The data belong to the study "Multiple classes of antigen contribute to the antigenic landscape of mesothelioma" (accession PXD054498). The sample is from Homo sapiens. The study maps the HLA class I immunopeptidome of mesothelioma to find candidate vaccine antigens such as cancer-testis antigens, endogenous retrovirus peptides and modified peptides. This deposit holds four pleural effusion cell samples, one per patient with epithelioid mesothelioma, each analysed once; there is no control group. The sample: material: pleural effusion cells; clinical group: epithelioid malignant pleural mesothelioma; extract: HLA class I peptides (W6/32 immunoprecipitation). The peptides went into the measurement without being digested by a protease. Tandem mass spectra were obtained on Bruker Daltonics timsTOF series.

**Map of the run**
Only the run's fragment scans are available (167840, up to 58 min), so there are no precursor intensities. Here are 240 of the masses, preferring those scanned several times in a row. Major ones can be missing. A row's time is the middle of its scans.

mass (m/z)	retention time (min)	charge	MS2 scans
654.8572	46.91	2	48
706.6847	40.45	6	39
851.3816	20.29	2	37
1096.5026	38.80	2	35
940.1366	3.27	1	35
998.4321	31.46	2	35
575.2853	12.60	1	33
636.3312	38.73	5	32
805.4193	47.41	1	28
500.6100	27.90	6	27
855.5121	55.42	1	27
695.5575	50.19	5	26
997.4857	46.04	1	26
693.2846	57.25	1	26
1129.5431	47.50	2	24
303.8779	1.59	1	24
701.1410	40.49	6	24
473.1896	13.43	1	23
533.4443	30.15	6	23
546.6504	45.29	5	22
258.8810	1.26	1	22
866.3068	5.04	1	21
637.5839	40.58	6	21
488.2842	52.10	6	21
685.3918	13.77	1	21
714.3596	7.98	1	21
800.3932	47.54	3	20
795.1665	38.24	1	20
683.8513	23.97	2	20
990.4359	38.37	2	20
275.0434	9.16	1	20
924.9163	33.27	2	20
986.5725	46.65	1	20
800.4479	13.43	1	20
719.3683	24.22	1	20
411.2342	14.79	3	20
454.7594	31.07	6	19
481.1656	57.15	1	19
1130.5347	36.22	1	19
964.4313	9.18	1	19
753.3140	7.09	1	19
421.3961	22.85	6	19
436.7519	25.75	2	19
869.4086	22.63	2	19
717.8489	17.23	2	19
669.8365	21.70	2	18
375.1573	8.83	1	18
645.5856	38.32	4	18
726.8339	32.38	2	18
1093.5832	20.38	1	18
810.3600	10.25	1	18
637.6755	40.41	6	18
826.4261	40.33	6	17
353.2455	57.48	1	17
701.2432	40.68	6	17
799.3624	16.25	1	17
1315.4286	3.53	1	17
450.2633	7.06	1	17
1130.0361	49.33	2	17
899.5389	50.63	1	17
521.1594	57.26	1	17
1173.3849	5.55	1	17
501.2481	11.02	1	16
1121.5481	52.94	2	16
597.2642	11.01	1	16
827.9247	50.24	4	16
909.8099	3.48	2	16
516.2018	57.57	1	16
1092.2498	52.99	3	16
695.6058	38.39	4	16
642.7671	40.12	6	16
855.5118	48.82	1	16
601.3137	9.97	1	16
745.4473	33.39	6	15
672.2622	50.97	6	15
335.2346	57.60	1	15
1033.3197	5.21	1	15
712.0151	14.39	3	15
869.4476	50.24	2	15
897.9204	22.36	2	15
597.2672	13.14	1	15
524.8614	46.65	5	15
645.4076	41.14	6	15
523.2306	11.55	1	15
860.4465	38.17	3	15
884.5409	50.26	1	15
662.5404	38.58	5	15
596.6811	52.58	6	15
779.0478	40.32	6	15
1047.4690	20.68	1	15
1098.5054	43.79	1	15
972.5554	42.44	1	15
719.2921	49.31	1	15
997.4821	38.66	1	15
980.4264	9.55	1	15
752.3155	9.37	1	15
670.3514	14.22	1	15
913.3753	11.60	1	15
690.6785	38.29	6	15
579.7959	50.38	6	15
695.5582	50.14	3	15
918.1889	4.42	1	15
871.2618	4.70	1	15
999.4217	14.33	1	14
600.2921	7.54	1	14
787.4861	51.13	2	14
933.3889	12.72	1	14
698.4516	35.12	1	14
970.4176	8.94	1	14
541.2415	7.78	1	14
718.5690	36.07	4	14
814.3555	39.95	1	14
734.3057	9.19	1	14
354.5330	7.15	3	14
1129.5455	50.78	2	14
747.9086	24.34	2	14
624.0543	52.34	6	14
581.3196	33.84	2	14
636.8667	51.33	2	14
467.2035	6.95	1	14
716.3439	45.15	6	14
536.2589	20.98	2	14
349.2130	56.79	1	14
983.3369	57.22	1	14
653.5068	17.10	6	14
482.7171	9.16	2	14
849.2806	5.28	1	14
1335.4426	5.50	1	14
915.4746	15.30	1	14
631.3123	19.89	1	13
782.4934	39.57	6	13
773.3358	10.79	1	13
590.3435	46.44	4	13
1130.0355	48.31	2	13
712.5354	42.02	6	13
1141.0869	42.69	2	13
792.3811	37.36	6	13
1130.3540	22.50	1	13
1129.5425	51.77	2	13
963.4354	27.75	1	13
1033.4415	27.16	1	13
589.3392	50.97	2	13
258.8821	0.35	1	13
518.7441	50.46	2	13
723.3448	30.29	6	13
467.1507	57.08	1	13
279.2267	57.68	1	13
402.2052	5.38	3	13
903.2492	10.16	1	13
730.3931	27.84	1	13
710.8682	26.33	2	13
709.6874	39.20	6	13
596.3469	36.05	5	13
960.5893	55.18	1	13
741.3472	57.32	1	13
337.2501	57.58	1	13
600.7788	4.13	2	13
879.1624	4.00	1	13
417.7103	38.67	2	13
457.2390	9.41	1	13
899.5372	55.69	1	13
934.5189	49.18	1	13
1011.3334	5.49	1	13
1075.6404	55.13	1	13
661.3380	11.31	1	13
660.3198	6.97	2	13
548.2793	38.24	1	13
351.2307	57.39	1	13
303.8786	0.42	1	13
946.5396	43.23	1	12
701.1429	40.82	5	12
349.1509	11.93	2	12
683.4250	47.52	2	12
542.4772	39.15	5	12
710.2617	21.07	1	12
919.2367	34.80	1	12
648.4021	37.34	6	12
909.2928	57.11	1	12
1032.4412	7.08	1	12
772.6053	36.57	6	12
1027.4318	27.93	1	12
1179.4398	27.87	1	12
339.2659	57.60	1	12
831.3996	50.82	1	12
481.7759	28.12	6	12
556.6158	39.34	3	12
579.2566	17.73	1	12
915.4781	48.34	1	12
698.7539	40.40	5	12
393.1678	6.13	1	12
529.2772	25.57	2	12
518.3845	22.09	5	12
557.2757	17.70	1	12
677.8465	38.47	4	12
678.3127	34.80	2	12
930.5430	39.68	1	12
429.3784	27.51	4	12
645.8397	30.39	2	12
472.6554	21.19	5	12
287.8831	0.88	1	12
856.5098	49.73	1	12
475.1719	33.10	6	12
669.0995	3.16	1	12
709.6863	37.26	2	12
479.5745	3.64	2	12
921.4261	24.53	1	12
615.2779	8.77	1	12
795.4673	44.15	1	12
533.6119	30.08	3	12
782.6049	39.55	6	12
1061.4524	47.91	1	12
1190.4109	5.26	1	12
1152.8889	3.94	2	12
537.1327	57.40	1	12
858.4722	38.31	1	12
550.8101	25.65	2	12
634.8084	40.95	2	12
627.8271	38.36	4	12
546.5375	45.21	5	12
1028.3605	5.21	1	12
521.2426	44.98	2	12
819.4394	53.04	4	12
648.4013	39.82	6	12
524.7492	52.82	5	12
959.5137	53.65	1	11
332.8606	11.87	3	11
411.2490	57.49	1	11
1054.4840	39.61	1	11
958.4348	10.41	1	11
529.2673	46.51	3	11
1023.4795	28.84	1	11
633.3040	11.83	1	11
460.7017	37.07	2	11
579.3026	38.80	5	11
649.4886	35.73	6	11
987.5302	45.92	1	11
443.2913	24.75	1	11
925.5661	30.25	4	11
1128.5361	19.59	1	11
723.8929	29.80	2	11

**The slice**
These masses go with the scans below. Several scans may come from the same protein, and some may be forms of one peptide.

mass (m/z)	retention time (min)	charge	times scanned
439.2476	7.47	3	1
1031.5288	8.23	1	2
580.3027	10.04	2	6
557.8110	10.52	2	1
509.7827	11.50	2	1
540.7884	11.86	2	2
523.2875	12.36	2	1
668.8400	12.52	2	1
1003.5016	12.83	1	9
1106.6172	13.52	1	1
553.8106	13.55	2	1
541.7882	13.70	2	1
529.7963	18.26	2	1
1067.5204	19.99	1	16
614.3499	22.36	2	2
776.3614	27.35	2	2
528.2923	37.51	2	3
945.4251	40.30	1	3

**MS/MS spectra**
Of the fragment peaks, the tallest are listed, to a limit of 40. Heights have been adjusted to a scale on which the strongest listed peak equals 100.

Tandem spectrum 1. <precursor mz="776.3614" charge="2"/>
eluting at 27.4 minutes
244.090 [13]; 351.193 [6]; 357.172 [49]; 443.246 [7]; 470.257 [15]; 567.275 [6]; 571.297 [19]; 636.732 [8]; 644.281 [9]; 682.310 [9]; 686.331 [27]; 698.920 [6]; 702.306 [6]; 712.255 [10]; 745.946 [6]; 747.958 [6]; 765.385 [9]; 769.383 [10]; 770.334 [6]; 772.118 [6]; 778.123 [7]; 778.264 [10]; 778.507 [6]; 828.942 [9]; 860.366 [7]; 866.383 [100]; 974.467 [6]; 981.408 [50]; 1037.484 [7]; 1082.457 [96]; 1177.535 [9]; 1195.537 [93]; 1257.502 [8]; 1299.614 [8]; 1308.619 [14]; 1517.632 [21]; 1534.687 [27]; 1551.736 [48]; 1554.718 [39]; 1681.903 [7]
Identified fragments: 567.275 y5 | 866.383 y8 +PSD | 981.408 y9 +D | 1082.457 y10 +T | 1195.537 y11 +L | 1308.619 y12 +I | 244.090 b2 +NE | 357.172 b3 +I | 470.257 b4 +L | 571.297 b5 +T | 686.331 b6 +D | 1177.535 y11-H2O | 443.246 int. ILTD | 644.281 int. PSDDTK
First choice: NEILTDPSDDTKGF - confident
Protein: Plectin (PLEC, Q15149)

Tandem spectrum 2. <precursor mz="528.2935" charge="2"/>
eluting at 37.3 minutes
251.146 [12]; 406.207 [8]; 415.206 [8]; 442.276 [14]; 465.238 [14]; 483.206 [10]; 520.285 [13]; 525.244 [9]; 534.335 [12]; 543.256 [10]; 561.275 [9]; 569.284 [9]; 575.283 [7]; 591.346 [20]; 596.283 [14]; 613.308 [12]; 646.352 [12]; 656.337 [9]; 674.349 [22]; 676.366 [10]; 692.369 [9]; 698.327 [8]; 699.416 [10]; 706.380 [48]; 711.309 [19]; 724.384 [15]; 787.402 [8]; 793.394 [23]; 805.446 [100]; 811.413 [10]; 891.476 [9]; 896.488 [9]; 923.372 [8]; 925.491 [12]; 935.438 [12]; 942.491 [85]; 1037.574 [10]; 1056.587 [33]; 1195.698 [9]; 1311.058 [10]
Identified fragments: 591.346 y5 | 706.380 y6 +D | 805.446 y7 +V | 942.491 y8 +H | 251.146 b2 +LH | 465.238 b4 +VD | 596.283 b5 +M | 724.384 b6 +K | 811.413 b7 +S | 406.207 b7++ | 925.491 y8-NH3 | 793.394 b7-H2O | 483.206 int. HVDM
First choice: LHVDMKSLL - confident
Protein: Plectin (PLEC, Q15149)

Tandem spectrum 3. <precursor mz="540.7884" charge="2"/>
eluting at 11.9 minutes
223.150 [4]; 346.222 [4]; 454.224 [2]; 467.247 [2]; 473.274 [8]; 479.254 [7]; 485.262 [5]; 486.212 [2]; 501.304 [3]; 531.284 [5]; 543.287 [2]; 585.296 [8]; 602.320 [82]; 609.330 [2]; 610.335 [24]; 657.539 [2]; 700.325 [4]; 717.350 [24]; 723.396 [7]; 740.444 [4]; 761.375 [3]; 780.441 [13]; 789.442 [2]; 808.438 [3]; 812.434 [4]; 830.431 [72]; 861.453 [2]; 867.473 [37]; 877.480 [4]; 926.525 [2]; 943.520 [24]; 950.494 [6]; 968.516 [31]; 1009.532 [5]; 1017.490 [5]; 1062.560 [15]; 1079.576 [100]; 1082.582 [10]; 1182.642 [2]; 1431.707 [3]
Identified fragments: 602.320 y6 | 717.350 y7 +D | 830.431 y8 +I | 943.520 y9 +I | 479.254 b4 | 585.296 y6-NH3 | 700.325 y7-NH3 | 812.434 y8-H2O | 346.222 b3-H2O | 223.150 a2
First choice: HIIDPATSAR - probable
Protein: Plectin (PLEC, Q15149)

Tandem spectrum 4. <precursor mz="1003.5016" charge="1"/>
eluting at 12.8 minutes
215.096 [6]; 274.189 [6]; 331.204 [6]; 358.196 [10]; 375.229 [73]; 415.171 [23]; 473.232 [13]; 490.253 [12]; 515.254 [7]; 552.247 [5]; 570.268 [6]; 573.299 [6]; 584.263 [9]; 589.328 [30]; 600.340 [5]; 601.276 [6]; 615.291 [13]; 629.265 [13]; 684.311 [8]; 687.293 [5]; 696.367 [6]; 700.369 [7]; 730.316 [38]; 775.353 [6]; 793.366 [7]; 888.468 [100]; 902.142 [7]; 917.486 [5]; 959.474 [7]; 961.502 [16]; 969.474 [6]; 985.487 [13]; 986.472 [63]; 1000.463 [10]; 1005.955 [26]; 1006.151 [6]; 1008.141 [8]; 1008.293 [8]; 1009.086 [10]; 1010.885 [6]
Identified fragments: 274.189 y2 +VR | 375.229 y3 +T | 490.253 y4 +D | 589.328 y5 +V | 888.468 y8 +VAE | 215.096 b2 +DV | 415.171 b4 +AE | 629.265 b6 +VD | 730.316 b7 +T | 473.232 y4-NH3 | 700.369 y6-H2O | 601.276 a6 | 985.487 p-H2O | 986.472 p-NH3
First choice: DVAEVDTVR - confident
Protein: Plectin (PLEC, Q15149)

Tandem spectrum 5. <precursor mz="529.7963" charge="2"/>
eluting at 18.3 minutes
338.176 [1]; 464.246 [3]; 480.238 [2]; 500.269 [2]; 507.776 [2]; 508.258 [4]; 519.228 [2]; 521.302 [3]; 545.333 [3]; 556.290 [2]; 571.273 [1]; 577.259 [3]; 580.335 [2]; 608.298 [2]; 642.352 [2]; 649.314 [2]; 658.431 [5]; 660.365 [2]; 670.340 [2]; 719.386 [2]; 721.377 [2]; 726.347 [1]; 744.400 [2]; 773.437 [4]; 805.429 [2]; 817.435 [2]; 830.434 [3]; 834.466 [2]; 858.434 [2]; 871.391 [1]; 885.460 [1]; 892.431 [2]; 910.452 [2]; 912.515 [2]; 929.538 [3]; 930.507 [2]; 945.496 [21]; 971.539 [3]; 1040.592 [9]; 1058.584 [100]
Identified fragments: 545.333 y5 | 773.437 y7 +DL | 929.538 y8 +R | 571.273 b5 | 670.340 b6 +V | 464.246 b8++ +TR | 912.515 y8-NH3 | 910.452 b8-NH3 | 642.352 a6 | 1058.584 p
First choice: ERDLGVTRL - probable
Protein: Plectin (PLEC, Q15149)

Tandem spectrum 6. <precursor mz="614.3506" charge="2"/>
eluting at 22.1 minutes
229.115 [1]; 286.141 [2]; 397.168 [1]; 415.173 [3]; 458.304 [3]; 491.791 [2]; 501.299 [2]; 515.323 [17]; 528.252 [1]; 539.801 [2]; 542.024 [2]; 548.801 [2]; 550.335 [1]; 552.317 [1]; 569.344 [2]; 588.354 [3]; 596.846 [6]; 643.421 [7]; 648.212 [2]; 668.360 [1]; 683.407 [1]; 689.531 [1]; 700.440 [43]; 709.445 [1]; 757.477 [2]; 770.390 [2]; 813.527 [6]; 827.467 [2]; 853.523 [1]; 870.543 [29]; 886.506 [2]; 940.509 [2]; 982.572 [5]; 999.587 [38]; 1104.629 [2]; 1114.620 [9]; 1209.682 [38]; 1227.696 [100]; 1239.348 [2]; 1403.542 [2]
Identified fragments: 458.304 y4 | 515.323 y5 +G | 643.421 y6 +K | 700.440 y7 +G | 813.527 y8 +L | 870.543 y9 +G | 999.587 y10 +E | 229.115 b2 +EV | 415.173 b4 +EG | 528.252 b5 +L | 770.390 b8 +GKG | 940.509 b10 +VA | 548.801 b11++ +R | 683.407 y7-NH3 | 853.523 y9-NH3 | 982.572 y10-NH3 | 491.791 y10-NH3++ | 397.168 b4-H2O | 539.801 b11-H2O++ | 1227.696 p | 286.141 int. VEG
First choice: EVEGLGKGVARL - confident
Protein: Plectin (PLEC, Q15149)

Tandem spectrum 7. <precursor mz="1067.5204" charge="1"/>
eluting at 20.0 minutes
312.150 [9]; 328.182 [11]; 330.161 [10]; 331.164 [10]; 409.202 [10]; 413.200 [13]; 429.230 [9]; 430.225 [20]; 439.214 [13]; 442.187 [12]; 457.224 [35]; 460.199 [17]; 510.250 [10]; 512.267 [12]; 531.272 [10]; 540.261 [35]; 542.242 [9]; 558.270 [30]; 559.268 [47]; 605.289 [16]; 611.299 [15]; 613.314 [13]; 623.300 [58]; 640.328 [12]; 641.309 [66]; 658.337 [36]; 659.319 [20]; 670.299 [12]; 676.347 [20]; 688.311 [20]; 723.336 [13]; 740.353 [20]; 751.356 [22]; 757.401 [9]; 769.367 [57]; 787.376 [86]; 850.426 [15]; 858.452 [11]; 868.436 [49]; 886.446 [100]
Identified fragments: 409.202 y3 +QVY | 510.250 y4 +T | 611.299 y5 +T | 328.182 b3 +EVV | 457.224 b4 +E | 558.270 b5 +T | 659.319 b6 +T | 787.376 b7 +Q | 886.446 b8 +V | 439.214 b4-H2O | 540.261 b5-H2O | 641.309 b6-H2O | 769.367 b7-H2O | 868.436 b8-H2O | 429.230 a4 | 858.452 a8 | 312.150 int. VET-H2O | 330.161 int. VET | 430.225 int. TTQV | 460.199 int. ETTQ
First choice: EVVETTQVY - confident
Protein: Plectin (PLEC, Q15149)

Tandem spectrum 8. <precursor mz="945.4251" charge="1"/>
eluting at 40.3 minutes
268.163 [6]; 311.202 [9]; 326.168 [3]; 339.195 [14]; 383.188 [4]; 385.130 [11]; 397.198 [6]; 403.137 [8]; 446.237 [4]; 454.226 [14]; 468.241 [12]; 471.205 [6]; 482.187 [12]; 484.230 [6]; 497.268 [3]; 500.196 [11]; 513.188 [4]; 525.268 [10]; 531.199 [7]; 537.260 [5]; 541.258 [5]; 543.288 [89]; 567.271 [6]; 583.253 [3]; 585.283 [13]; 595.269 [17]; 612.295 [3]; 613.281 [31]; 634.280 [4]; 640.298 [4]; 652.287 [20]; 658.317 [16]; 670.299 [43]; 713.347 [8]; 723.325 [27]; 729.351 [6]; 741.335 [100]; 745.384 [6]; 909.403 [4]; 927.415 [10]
Identified fragments: 446.237 y4 | 543.288 y5 +P | 658.317 y6 +D | 729.351 y7 +A | 500.196 b5 | 613.281 b6 +L | 670.299 b7 +G | 741.335 b8 +A | 640.298 y6-H2O | 385.130 b4-H2O | 482.187 b5-H2O | 595.269 b6-H2O | 652.287 b7-H2O | 723.325 b8-H2O | 585.283 a6 | 713.347 a8 | 927.415 p-H2O | 268.163 int. PLG | 326.168 int. DPL | 339.195 int. PLGA | 383.188 int. DPLG
First choice: ESADPLGAW - confident
Protein: Plectin (PLEC, Q15149)

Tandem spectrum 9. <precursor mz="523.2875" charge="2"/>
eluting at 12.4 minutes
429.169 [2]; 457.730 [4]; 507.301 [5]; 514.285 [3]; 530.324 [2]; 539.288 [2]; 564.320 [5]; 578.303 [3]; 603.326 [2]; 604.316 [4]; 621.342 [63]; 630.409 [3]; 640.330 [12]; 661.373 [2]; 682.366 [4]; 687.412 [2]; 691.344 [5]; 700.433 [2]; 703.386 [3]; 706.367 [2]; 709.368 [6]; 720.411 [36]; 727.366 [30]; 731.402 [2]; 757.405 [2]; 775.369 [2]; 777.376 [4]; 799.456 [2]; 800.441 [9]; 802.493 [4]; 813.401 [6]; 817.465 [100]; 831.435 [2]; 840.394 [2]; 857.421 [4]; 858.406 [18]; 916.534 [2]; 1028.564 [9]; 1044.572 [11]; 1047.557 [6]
Identified fragments: 507.301 y4 | 564.320 y5 +G | 621.342 y6 +G | 720.411 y7 +V | 817.465 y8 +P | 916.534 y9 +V | 604.316 y6-NH3 | 703.386 y7-NH3 | 800.441 y8-NH3 | 514.285 p-H2O++
First choice: EVPVGGFKGR - confident
Protein: Plectin (PLEC, Q15149)

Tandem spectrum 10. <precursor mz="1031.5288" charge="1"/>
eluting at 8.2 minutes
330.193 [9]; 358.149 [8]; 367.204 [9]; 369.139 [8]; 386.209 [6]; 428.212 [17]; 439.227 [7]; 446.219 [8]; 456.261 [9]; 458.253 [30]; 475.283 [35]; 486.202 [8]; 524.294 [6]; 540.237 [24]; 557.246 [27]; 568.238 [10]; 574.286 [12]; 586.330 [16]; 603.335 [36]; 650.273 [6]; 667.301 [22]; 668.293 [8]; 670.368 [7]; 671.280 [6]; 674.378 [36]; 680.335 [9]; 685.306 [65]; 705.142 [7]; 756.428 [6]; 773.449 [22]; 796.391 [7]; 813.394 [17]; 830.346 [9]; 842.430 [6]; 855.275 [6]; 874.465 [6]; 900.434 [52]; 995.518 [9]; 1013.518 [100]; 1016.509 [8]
Identified fragments: 475.283 y4 | 603.335 y5 +Q | 674.378 y6 +A | 773.449 y7 +V | 358.149 b3 +EEV | 557.246 b5 +AQ | 685.306 b6 +Q | 813.394 b7 +K | 900.434 b8 +S | 458.253 y4-NH3 | 586.330 y5-NH3 | 756.428 y7-NH3 | 540.237 b5-NH3 | 667.301 b6-H2O | 668.293 b6-NH3 | 796.391 b7-NH3 | 1013.518 p-H2O | 428.212 int. EVAQ
First choice: EEVAQQKSL - confident
Protein: Plectin (PLEC, Q15149)

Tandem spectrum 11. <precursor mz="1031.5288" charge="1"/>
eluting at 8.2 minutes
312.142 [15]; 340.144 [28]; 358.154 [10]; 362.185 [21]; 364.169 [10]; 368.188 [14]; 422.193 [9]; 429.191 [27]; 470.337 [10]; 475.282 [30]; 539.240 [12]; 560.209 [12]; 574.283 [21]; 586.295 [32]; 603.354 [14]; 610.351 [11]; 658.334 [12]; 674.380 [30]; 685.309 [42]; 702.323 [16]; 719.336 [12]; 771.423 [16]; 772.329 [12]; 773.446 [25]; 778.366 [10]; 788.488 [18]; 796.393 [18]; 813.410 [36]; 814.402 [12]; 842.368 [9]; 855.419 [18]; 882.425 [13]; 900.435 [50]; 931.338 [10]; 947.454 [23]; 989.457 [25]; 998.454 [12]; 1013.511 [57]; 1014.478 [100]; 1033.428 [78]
The same precursor as scan 10 and at about the same time. The peaks in common include that scan's b3, b6, b7, b8, y4, y6 and y7.
Identified fragments: 475.282 y4 | 603.354 y5 +Q | 674.380 y6 +A | 773.446 y7 +V | 358.154 b3 +EEV | 429.191 b4 +A | 685.309 b6 +QQ | 813.410 b7 +K | 900.435 b8 +S | 539.240 b5-H2O | 796.393 b7-NH3 | 882.425 b8-H2O | 1013.511 p-H2O | 814.402 b7 iso1
First choice: EEVAQQKSL - confident
Protein: Plectin (PLEC, Q15149)

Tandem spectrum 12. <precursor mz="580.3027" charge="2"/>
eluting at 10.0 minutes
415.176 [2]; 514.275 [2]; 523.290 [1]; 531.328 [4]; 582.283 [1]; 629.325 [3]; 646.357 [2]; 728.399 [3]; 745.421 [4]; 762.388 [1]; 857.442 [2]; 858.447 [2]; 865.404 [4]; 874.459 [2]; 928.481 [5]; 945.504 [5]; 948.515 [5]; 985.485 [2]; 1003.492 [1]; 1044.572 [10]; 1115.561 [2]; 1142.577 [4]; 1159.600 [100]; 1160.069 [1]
Compared with scan 4, the neutral mass is about 156.10 Da heavier. The peaks in common include that scan's b4. Shifted by that mass: that scan's y3 to 531.328 (y4 here), y4 to 646.357 (y5 here), y5 to 745.421 (y6 here), y8 to 1044.572 (y9 here).
Identified fragments: 531.328 y4 | 646.357 y5 +D | 745.421 y6 +V | 874.459 y7 +E | 945.504 y8 +A | 1044.572 y9 +V | 415.176 b4 | 985.485 b9 | 629.325 y5-NH3 | 728.399 y6-NH3 | 857.442 y7-NH3 | 928.481 y8-NH3 | 514.275 y9-NH3++ | 1159.600 p
First choice: DVAEVDTVRR - confident
Protein: Plectin (PLEC, Q15149)

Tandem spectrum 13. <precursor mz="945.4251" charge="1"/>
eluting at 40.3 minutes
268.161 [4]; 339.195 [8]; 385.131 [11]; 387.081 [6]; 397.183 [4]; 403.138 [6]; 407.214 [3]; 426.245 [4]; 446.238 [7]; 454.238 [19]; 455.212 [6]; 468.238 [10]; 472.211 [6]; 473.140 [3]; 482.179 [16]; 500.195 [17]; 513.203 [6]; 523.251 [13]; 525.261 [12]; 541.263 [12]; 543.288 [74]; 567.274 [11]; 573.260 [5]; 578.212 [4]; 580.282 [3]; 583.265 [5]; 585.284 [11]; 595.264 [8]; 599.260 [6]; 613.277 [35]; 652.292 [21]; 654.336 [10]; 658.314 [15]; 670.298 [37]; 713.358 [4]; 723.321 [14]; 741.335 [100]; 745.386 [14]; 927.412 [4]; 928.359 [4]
The same precursor as scan 8 and at about the same time. Shared peaks include that scan's b5, b6, b7, b8, y4, y5 and y6.
Identified fragments: 446.238 y4 | 543.288 y5 +P | 658.314 y6 +D | 403.138 b4 | 500.195 b5 +P | 613.277 b6 +L | 670.298 b7 +G | 741.335 b8 +A | 385.131 b4-H2O | 482.179 b5-H2O | 595.264 b6-H2O | 652.292 b7-H2O | 723.321 b8-H2O | 585.284 a6 | 927.412 p-H2O | 268.161 int. PLG | 339.195 int. PLGA
First choice: ESADPLGAW - confident
Protein: Plectin (PLEC, Q15149)

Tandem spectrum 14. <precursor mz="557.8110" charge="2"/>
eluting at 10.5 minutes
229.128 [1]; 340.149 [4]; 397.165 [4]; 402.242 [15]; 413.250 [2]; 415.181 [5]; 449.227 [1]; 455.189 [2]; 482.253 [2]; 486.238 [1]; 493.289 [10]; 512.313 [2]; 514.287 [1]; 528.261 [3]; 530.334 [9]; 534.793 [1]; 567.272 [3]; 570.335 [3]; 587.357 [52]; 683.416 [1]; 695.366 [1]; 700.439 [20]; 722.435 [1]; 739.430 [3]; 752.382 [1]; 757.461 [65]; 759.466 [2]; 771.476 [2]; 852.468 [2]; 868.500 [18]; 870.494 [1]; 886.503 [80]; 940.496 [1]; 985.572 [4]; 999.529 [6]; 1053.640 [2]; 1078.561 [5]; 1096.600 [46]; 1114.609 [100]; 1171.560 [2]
Compared with scan 6, this peptide measures about 113.08 Da lighter. Shared peaks include that scan's b4, b5 and b10. Moved by the same mass: that scan's y5 to 402.242 (y4 here), y6 to 530.334 (y5 here), y7 to 587.357 (y6 here), y8 to 700.439 (y7 here), y9 to 757.461 (y8 here).
Identified fragments: 402.242 y4 | 530.334 y5 +K | 587.357 y6 +G | 700.439 y7 +L | 757.461 y8 +G | 886.503 y9 +E | 985.572 y10 +V | 493.289 y10++ | 415.181 b4 | 528.261 b5 +L | 940.496 b10 | 229.128 y2-NH3 | 570.335 y6-NH3 | 683.416 y7-NH3 | 868.500 y9-H2O | 340.149 b3-H2O | 397.165 b4-H2O | 567.272 b6-H2O | 695.366 b7-H2O | 752.382 b8-H2O | 1114.609 p
First choice: EVEGLGKGVAR - confident
Protein: Plectin (PLEC, Q15149)

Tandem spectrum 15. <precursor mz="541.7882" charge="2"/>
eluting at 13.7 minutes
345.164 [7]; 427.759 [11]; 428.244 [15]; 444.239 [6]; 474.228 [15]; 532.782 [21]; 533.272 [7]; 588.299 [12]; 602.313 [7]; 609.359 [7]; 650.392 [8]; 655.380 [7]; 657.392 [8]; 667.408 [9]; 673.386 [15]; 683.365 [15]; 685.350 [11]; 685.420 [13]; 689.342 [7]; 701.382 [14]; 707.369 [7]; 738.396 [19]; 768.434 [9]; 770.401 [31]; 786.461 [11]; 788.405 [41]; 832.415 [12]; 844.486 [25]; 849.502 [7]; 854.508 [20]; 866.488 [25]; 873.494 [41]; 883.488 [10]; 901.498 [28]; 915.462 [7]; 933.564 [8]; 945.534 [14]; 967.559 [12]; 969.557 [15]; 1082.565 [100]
Identified fragments: 609.359 y5 | 738.396 y6 +E | 866.488 y7 +K | 967.559 y8 +T | 345.164 b3 +DTK | 474.228 b4 +E | 602.313 b5 +K | 701.382 b6 +V | 788.405 b7 +S | 901.498 b8 +I | 849.502 y7-NH3 | 683.365 b6-H2O | 770.401 b7-H2O | 883.488 b8-H2O | 673.386 a6 | 873.494 a8 | 532.782 p-H2O++ | 533.272 p-NH3++ | 1082.565 p | 444.239 int. EKVS
First choice: DTKEKVSIY - confident
Protein: Plectin (PLEC, Q15149)

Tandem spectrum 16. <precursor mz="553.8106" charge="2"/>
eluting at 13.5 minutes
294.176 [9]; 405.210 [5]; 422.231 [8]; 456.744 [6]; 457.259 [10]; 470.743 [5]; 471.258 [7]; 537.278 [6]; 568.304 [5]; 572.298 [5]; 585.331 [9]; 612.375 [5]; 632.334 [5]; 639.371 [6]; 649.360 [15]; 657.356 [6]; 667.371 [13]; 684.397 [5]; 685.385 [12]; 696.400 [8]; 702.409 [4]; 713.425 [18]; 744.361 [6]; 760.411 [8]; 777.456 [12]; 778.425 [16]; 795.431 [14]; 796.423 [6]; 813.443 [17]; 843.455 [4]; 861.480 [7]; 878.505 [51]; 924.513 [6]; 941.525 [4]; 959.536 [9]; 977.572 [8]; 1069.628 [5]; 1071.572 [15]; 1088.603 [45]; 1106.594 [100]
Identified fragments: 294.176 y2 +KF | 422.231 y3 +Q | 649.360 y5 +NL | 777.456 y6 +K | 878.505 y7 +T | 977.572 y8 +V | 572.298 b5 | 685.385 b6 +L | 813.443 b7 +Q | 941.525 b8 +K | 471.258 b8++ | 405.210 y3-NH3 | 632.334 y5-NH3 | 760.411 y6-NH3 | 861.480 y7-NH3 | 959.536 y8-H2O | 667.371 b6-H2O | 795.431 b7-H2O | 796.423 b7-NH3 | 924.513 b8-NH3 | 1106.594 p
First choice: EVTKNLQKF - confident
Protein: Plectin (PLEC, Q15149)

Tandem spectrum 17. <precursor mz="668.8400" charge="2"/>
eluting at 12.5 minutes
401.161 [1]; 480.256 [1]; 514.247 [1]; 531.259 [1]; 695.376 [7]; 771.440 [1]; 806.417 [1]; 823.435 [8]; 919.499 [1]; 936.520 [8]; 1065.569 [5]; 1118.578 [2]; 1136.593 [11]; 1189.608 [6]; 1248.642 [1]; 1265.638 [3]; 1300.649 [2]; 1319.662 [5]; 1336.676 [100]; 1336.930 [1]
Identified fragments: 480.256 y4 | 695.376 y6 +SK | 823.435 y7 +Q | 936.520 y8 +L | 1065.569 y9 +E | 1136.593 y10 +A | 1265.638 y11 +E | 401.161 b4 | 514.247 b5 +L | 806.417 y7-NH3 | 919.499 y8-NH3 | 1118.578 y10-H2O | 1336.676 p
First choice: AEAELQSKRASF - confident
Protein: Plectin (PLEC, Q15149)

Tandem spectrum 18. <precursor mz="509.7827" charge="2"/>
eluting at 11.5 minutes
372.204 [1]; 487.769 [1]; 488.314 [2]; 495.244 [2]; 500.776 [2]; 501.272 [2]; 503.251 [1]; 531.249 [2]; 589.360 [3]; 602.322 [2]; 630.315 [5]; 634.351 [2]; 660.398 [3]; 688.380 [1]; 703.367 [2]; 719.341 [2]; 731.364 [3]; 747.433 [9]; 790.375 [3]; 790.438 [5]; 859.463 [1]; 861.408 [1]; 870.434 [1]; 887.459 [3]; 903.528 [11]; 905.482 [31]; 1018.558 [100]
Identified fragments: 488.314 y4 | 589.360 y5 +T | 660.398 y6 +A | 747.433 y7 +S | 903.528 y8 +R | 531.249 b5 | 630.315 b6 +V | 731.364 b7 +T | 887.459 b8 +R | 870.434 b8-NH3 | 503.251 a5 | 602.322 a6 | 703.367 a7 | 859.463 a8 | 500.776 p-H2O++ | 501.272 p-NH3++ | 1018.558 p
First choice: DRSATVTRL - confident
Protein: Plectin (PLEC, Q15149)

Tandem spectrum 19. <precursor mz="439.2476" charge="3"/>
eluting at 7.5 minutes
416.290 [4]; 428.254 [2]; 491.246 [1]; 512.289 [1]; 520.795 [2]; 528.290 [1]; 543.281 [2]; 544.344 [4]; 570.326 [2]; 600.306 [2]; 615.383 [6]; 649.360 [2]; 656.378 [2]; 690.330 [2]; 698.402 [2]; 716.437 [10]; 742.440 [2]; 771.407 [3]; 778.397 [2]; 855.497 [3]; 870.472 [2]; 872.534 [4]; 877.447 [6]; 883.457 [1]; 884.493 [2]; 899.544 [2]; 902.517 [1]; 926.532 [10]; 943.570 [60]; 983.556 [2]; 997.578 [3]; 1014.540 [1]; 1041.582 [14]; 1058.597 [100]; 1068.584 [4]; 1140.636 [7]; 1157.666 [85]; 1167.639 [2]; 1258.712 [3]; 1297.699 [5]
Identified fragments: 416.290 y3 +KLR | 544.344 y4 +Q | 615.383 y5 +A | 716.437 y6 +T | 872.534 y7 +R | 943.570 y8 +A | 1058.597 y9 +D | 1157.666 y10 +V | 1258.712 y11 +T | 600.306 b6 | 855.497 y7-NH3 | 428.254 y7-NH3++ | 926.532 y8-NH3 | 1041.582 y9-NH3 | 520.795 y9-H2O++ | 1140.636 y10-NH3 | 570.326 y10-H2O++
First choice: GTVDARTAQKLR - confident
Protein: Plectin (PLEC, Q15149)

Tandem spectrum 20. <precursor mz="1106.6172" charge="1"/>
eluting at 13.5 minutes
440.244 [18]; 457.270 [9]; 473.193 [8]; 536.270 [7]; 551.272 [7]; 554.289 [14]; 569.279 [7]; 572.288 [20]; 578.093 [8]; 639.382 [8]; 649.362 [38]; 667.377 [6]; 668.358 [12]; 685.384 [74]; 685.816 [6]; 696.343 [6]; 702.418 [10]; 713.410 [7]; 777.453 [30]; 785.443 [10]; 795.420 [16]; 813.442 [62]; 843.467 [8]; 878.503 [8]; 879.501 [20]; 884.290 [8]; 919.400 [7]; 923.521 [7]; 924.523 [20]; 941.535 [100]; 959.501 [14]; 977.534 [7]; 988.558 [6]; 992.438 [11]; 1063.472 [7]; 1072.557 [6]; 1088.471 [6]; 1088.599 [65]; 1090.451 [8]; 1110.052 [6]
Same neutral mass as scan 16, in a different charge state and at about the same time. Shared peaks include that scan's b6, b7, b8, y5, y6 and y7.
Identified fragments: 649.362 y5 | 777.453 y6 +K | 878.503 y7 +T | 685.384 b6 | 813.442 b7 +Q | 941.535 b8 +K | 440.244 b4-H2O | 554.289 b5-H2O | 667.377 b6-H2O | 668.358 b6-NH3 | 923.521 b8-H2O | 785.443 a7 | 1088.599 p-H2O | 457.270 int. TKNL
First choice: EVTKNLQKF - confident
Protein: Plectin (PLEC, Q15149)

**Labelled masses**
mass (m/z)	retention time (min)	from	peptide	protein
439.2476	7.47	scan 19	GTVDARTAQKLR	PLEC
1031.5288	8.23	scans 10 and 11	EEVAQQKSL	PLEC
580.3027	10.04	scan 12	DVAEVDTVRR	PLEC
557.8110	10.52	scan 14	EVEGLGKGVAR	PLEC
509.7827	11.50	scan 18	DRSATVTRL	PLEC
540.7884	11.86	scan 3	HIIDPATSAR	PLEC
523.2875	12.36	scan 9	EVPVGGFKGR	PLEC
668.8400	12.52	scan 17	AEAELQSKRASF	PLEC
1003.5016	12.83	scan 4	DVAEVDTVR	PLEC
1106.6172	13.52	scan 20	EVTKNLQKF	PLEC
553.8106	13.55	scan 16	EVTKNLQKF	PLEC
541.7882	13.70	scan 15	DTKEKVSIY	PLEC
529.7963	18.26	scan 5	ERDLGVTRL	PLEC
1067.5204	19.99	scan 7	EVVETTQVY	PLEC
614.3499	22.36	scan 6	EVEGLGKGVARL	PLEC
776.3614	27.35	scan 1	NEILTDPSDDTKGF	PLEC
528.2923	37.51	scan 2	LHVDMKSLL	PLEC
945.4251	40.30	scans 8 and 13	ESADPLGAW	PLEC

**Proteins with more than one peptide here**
- Scans 1, 2, 3, 4, 5, 6, 7, 8, 9, 10, 11, 12, 13, 14, 15, 16, 17, 18, 19 and 20: 17 peptides of Plectin (PLEC, Q15149). These scans cover residues 364-372, 889-897, 1023-1031, 1169-1180, 1351-1359, 1711-1722, 1786-1794, 3146-3155, 3203-3212, 3377-3386, 3501-3509, 3687-3695, 4057-4065, 4214-4227 and 4552-4563 of its 4684 residues.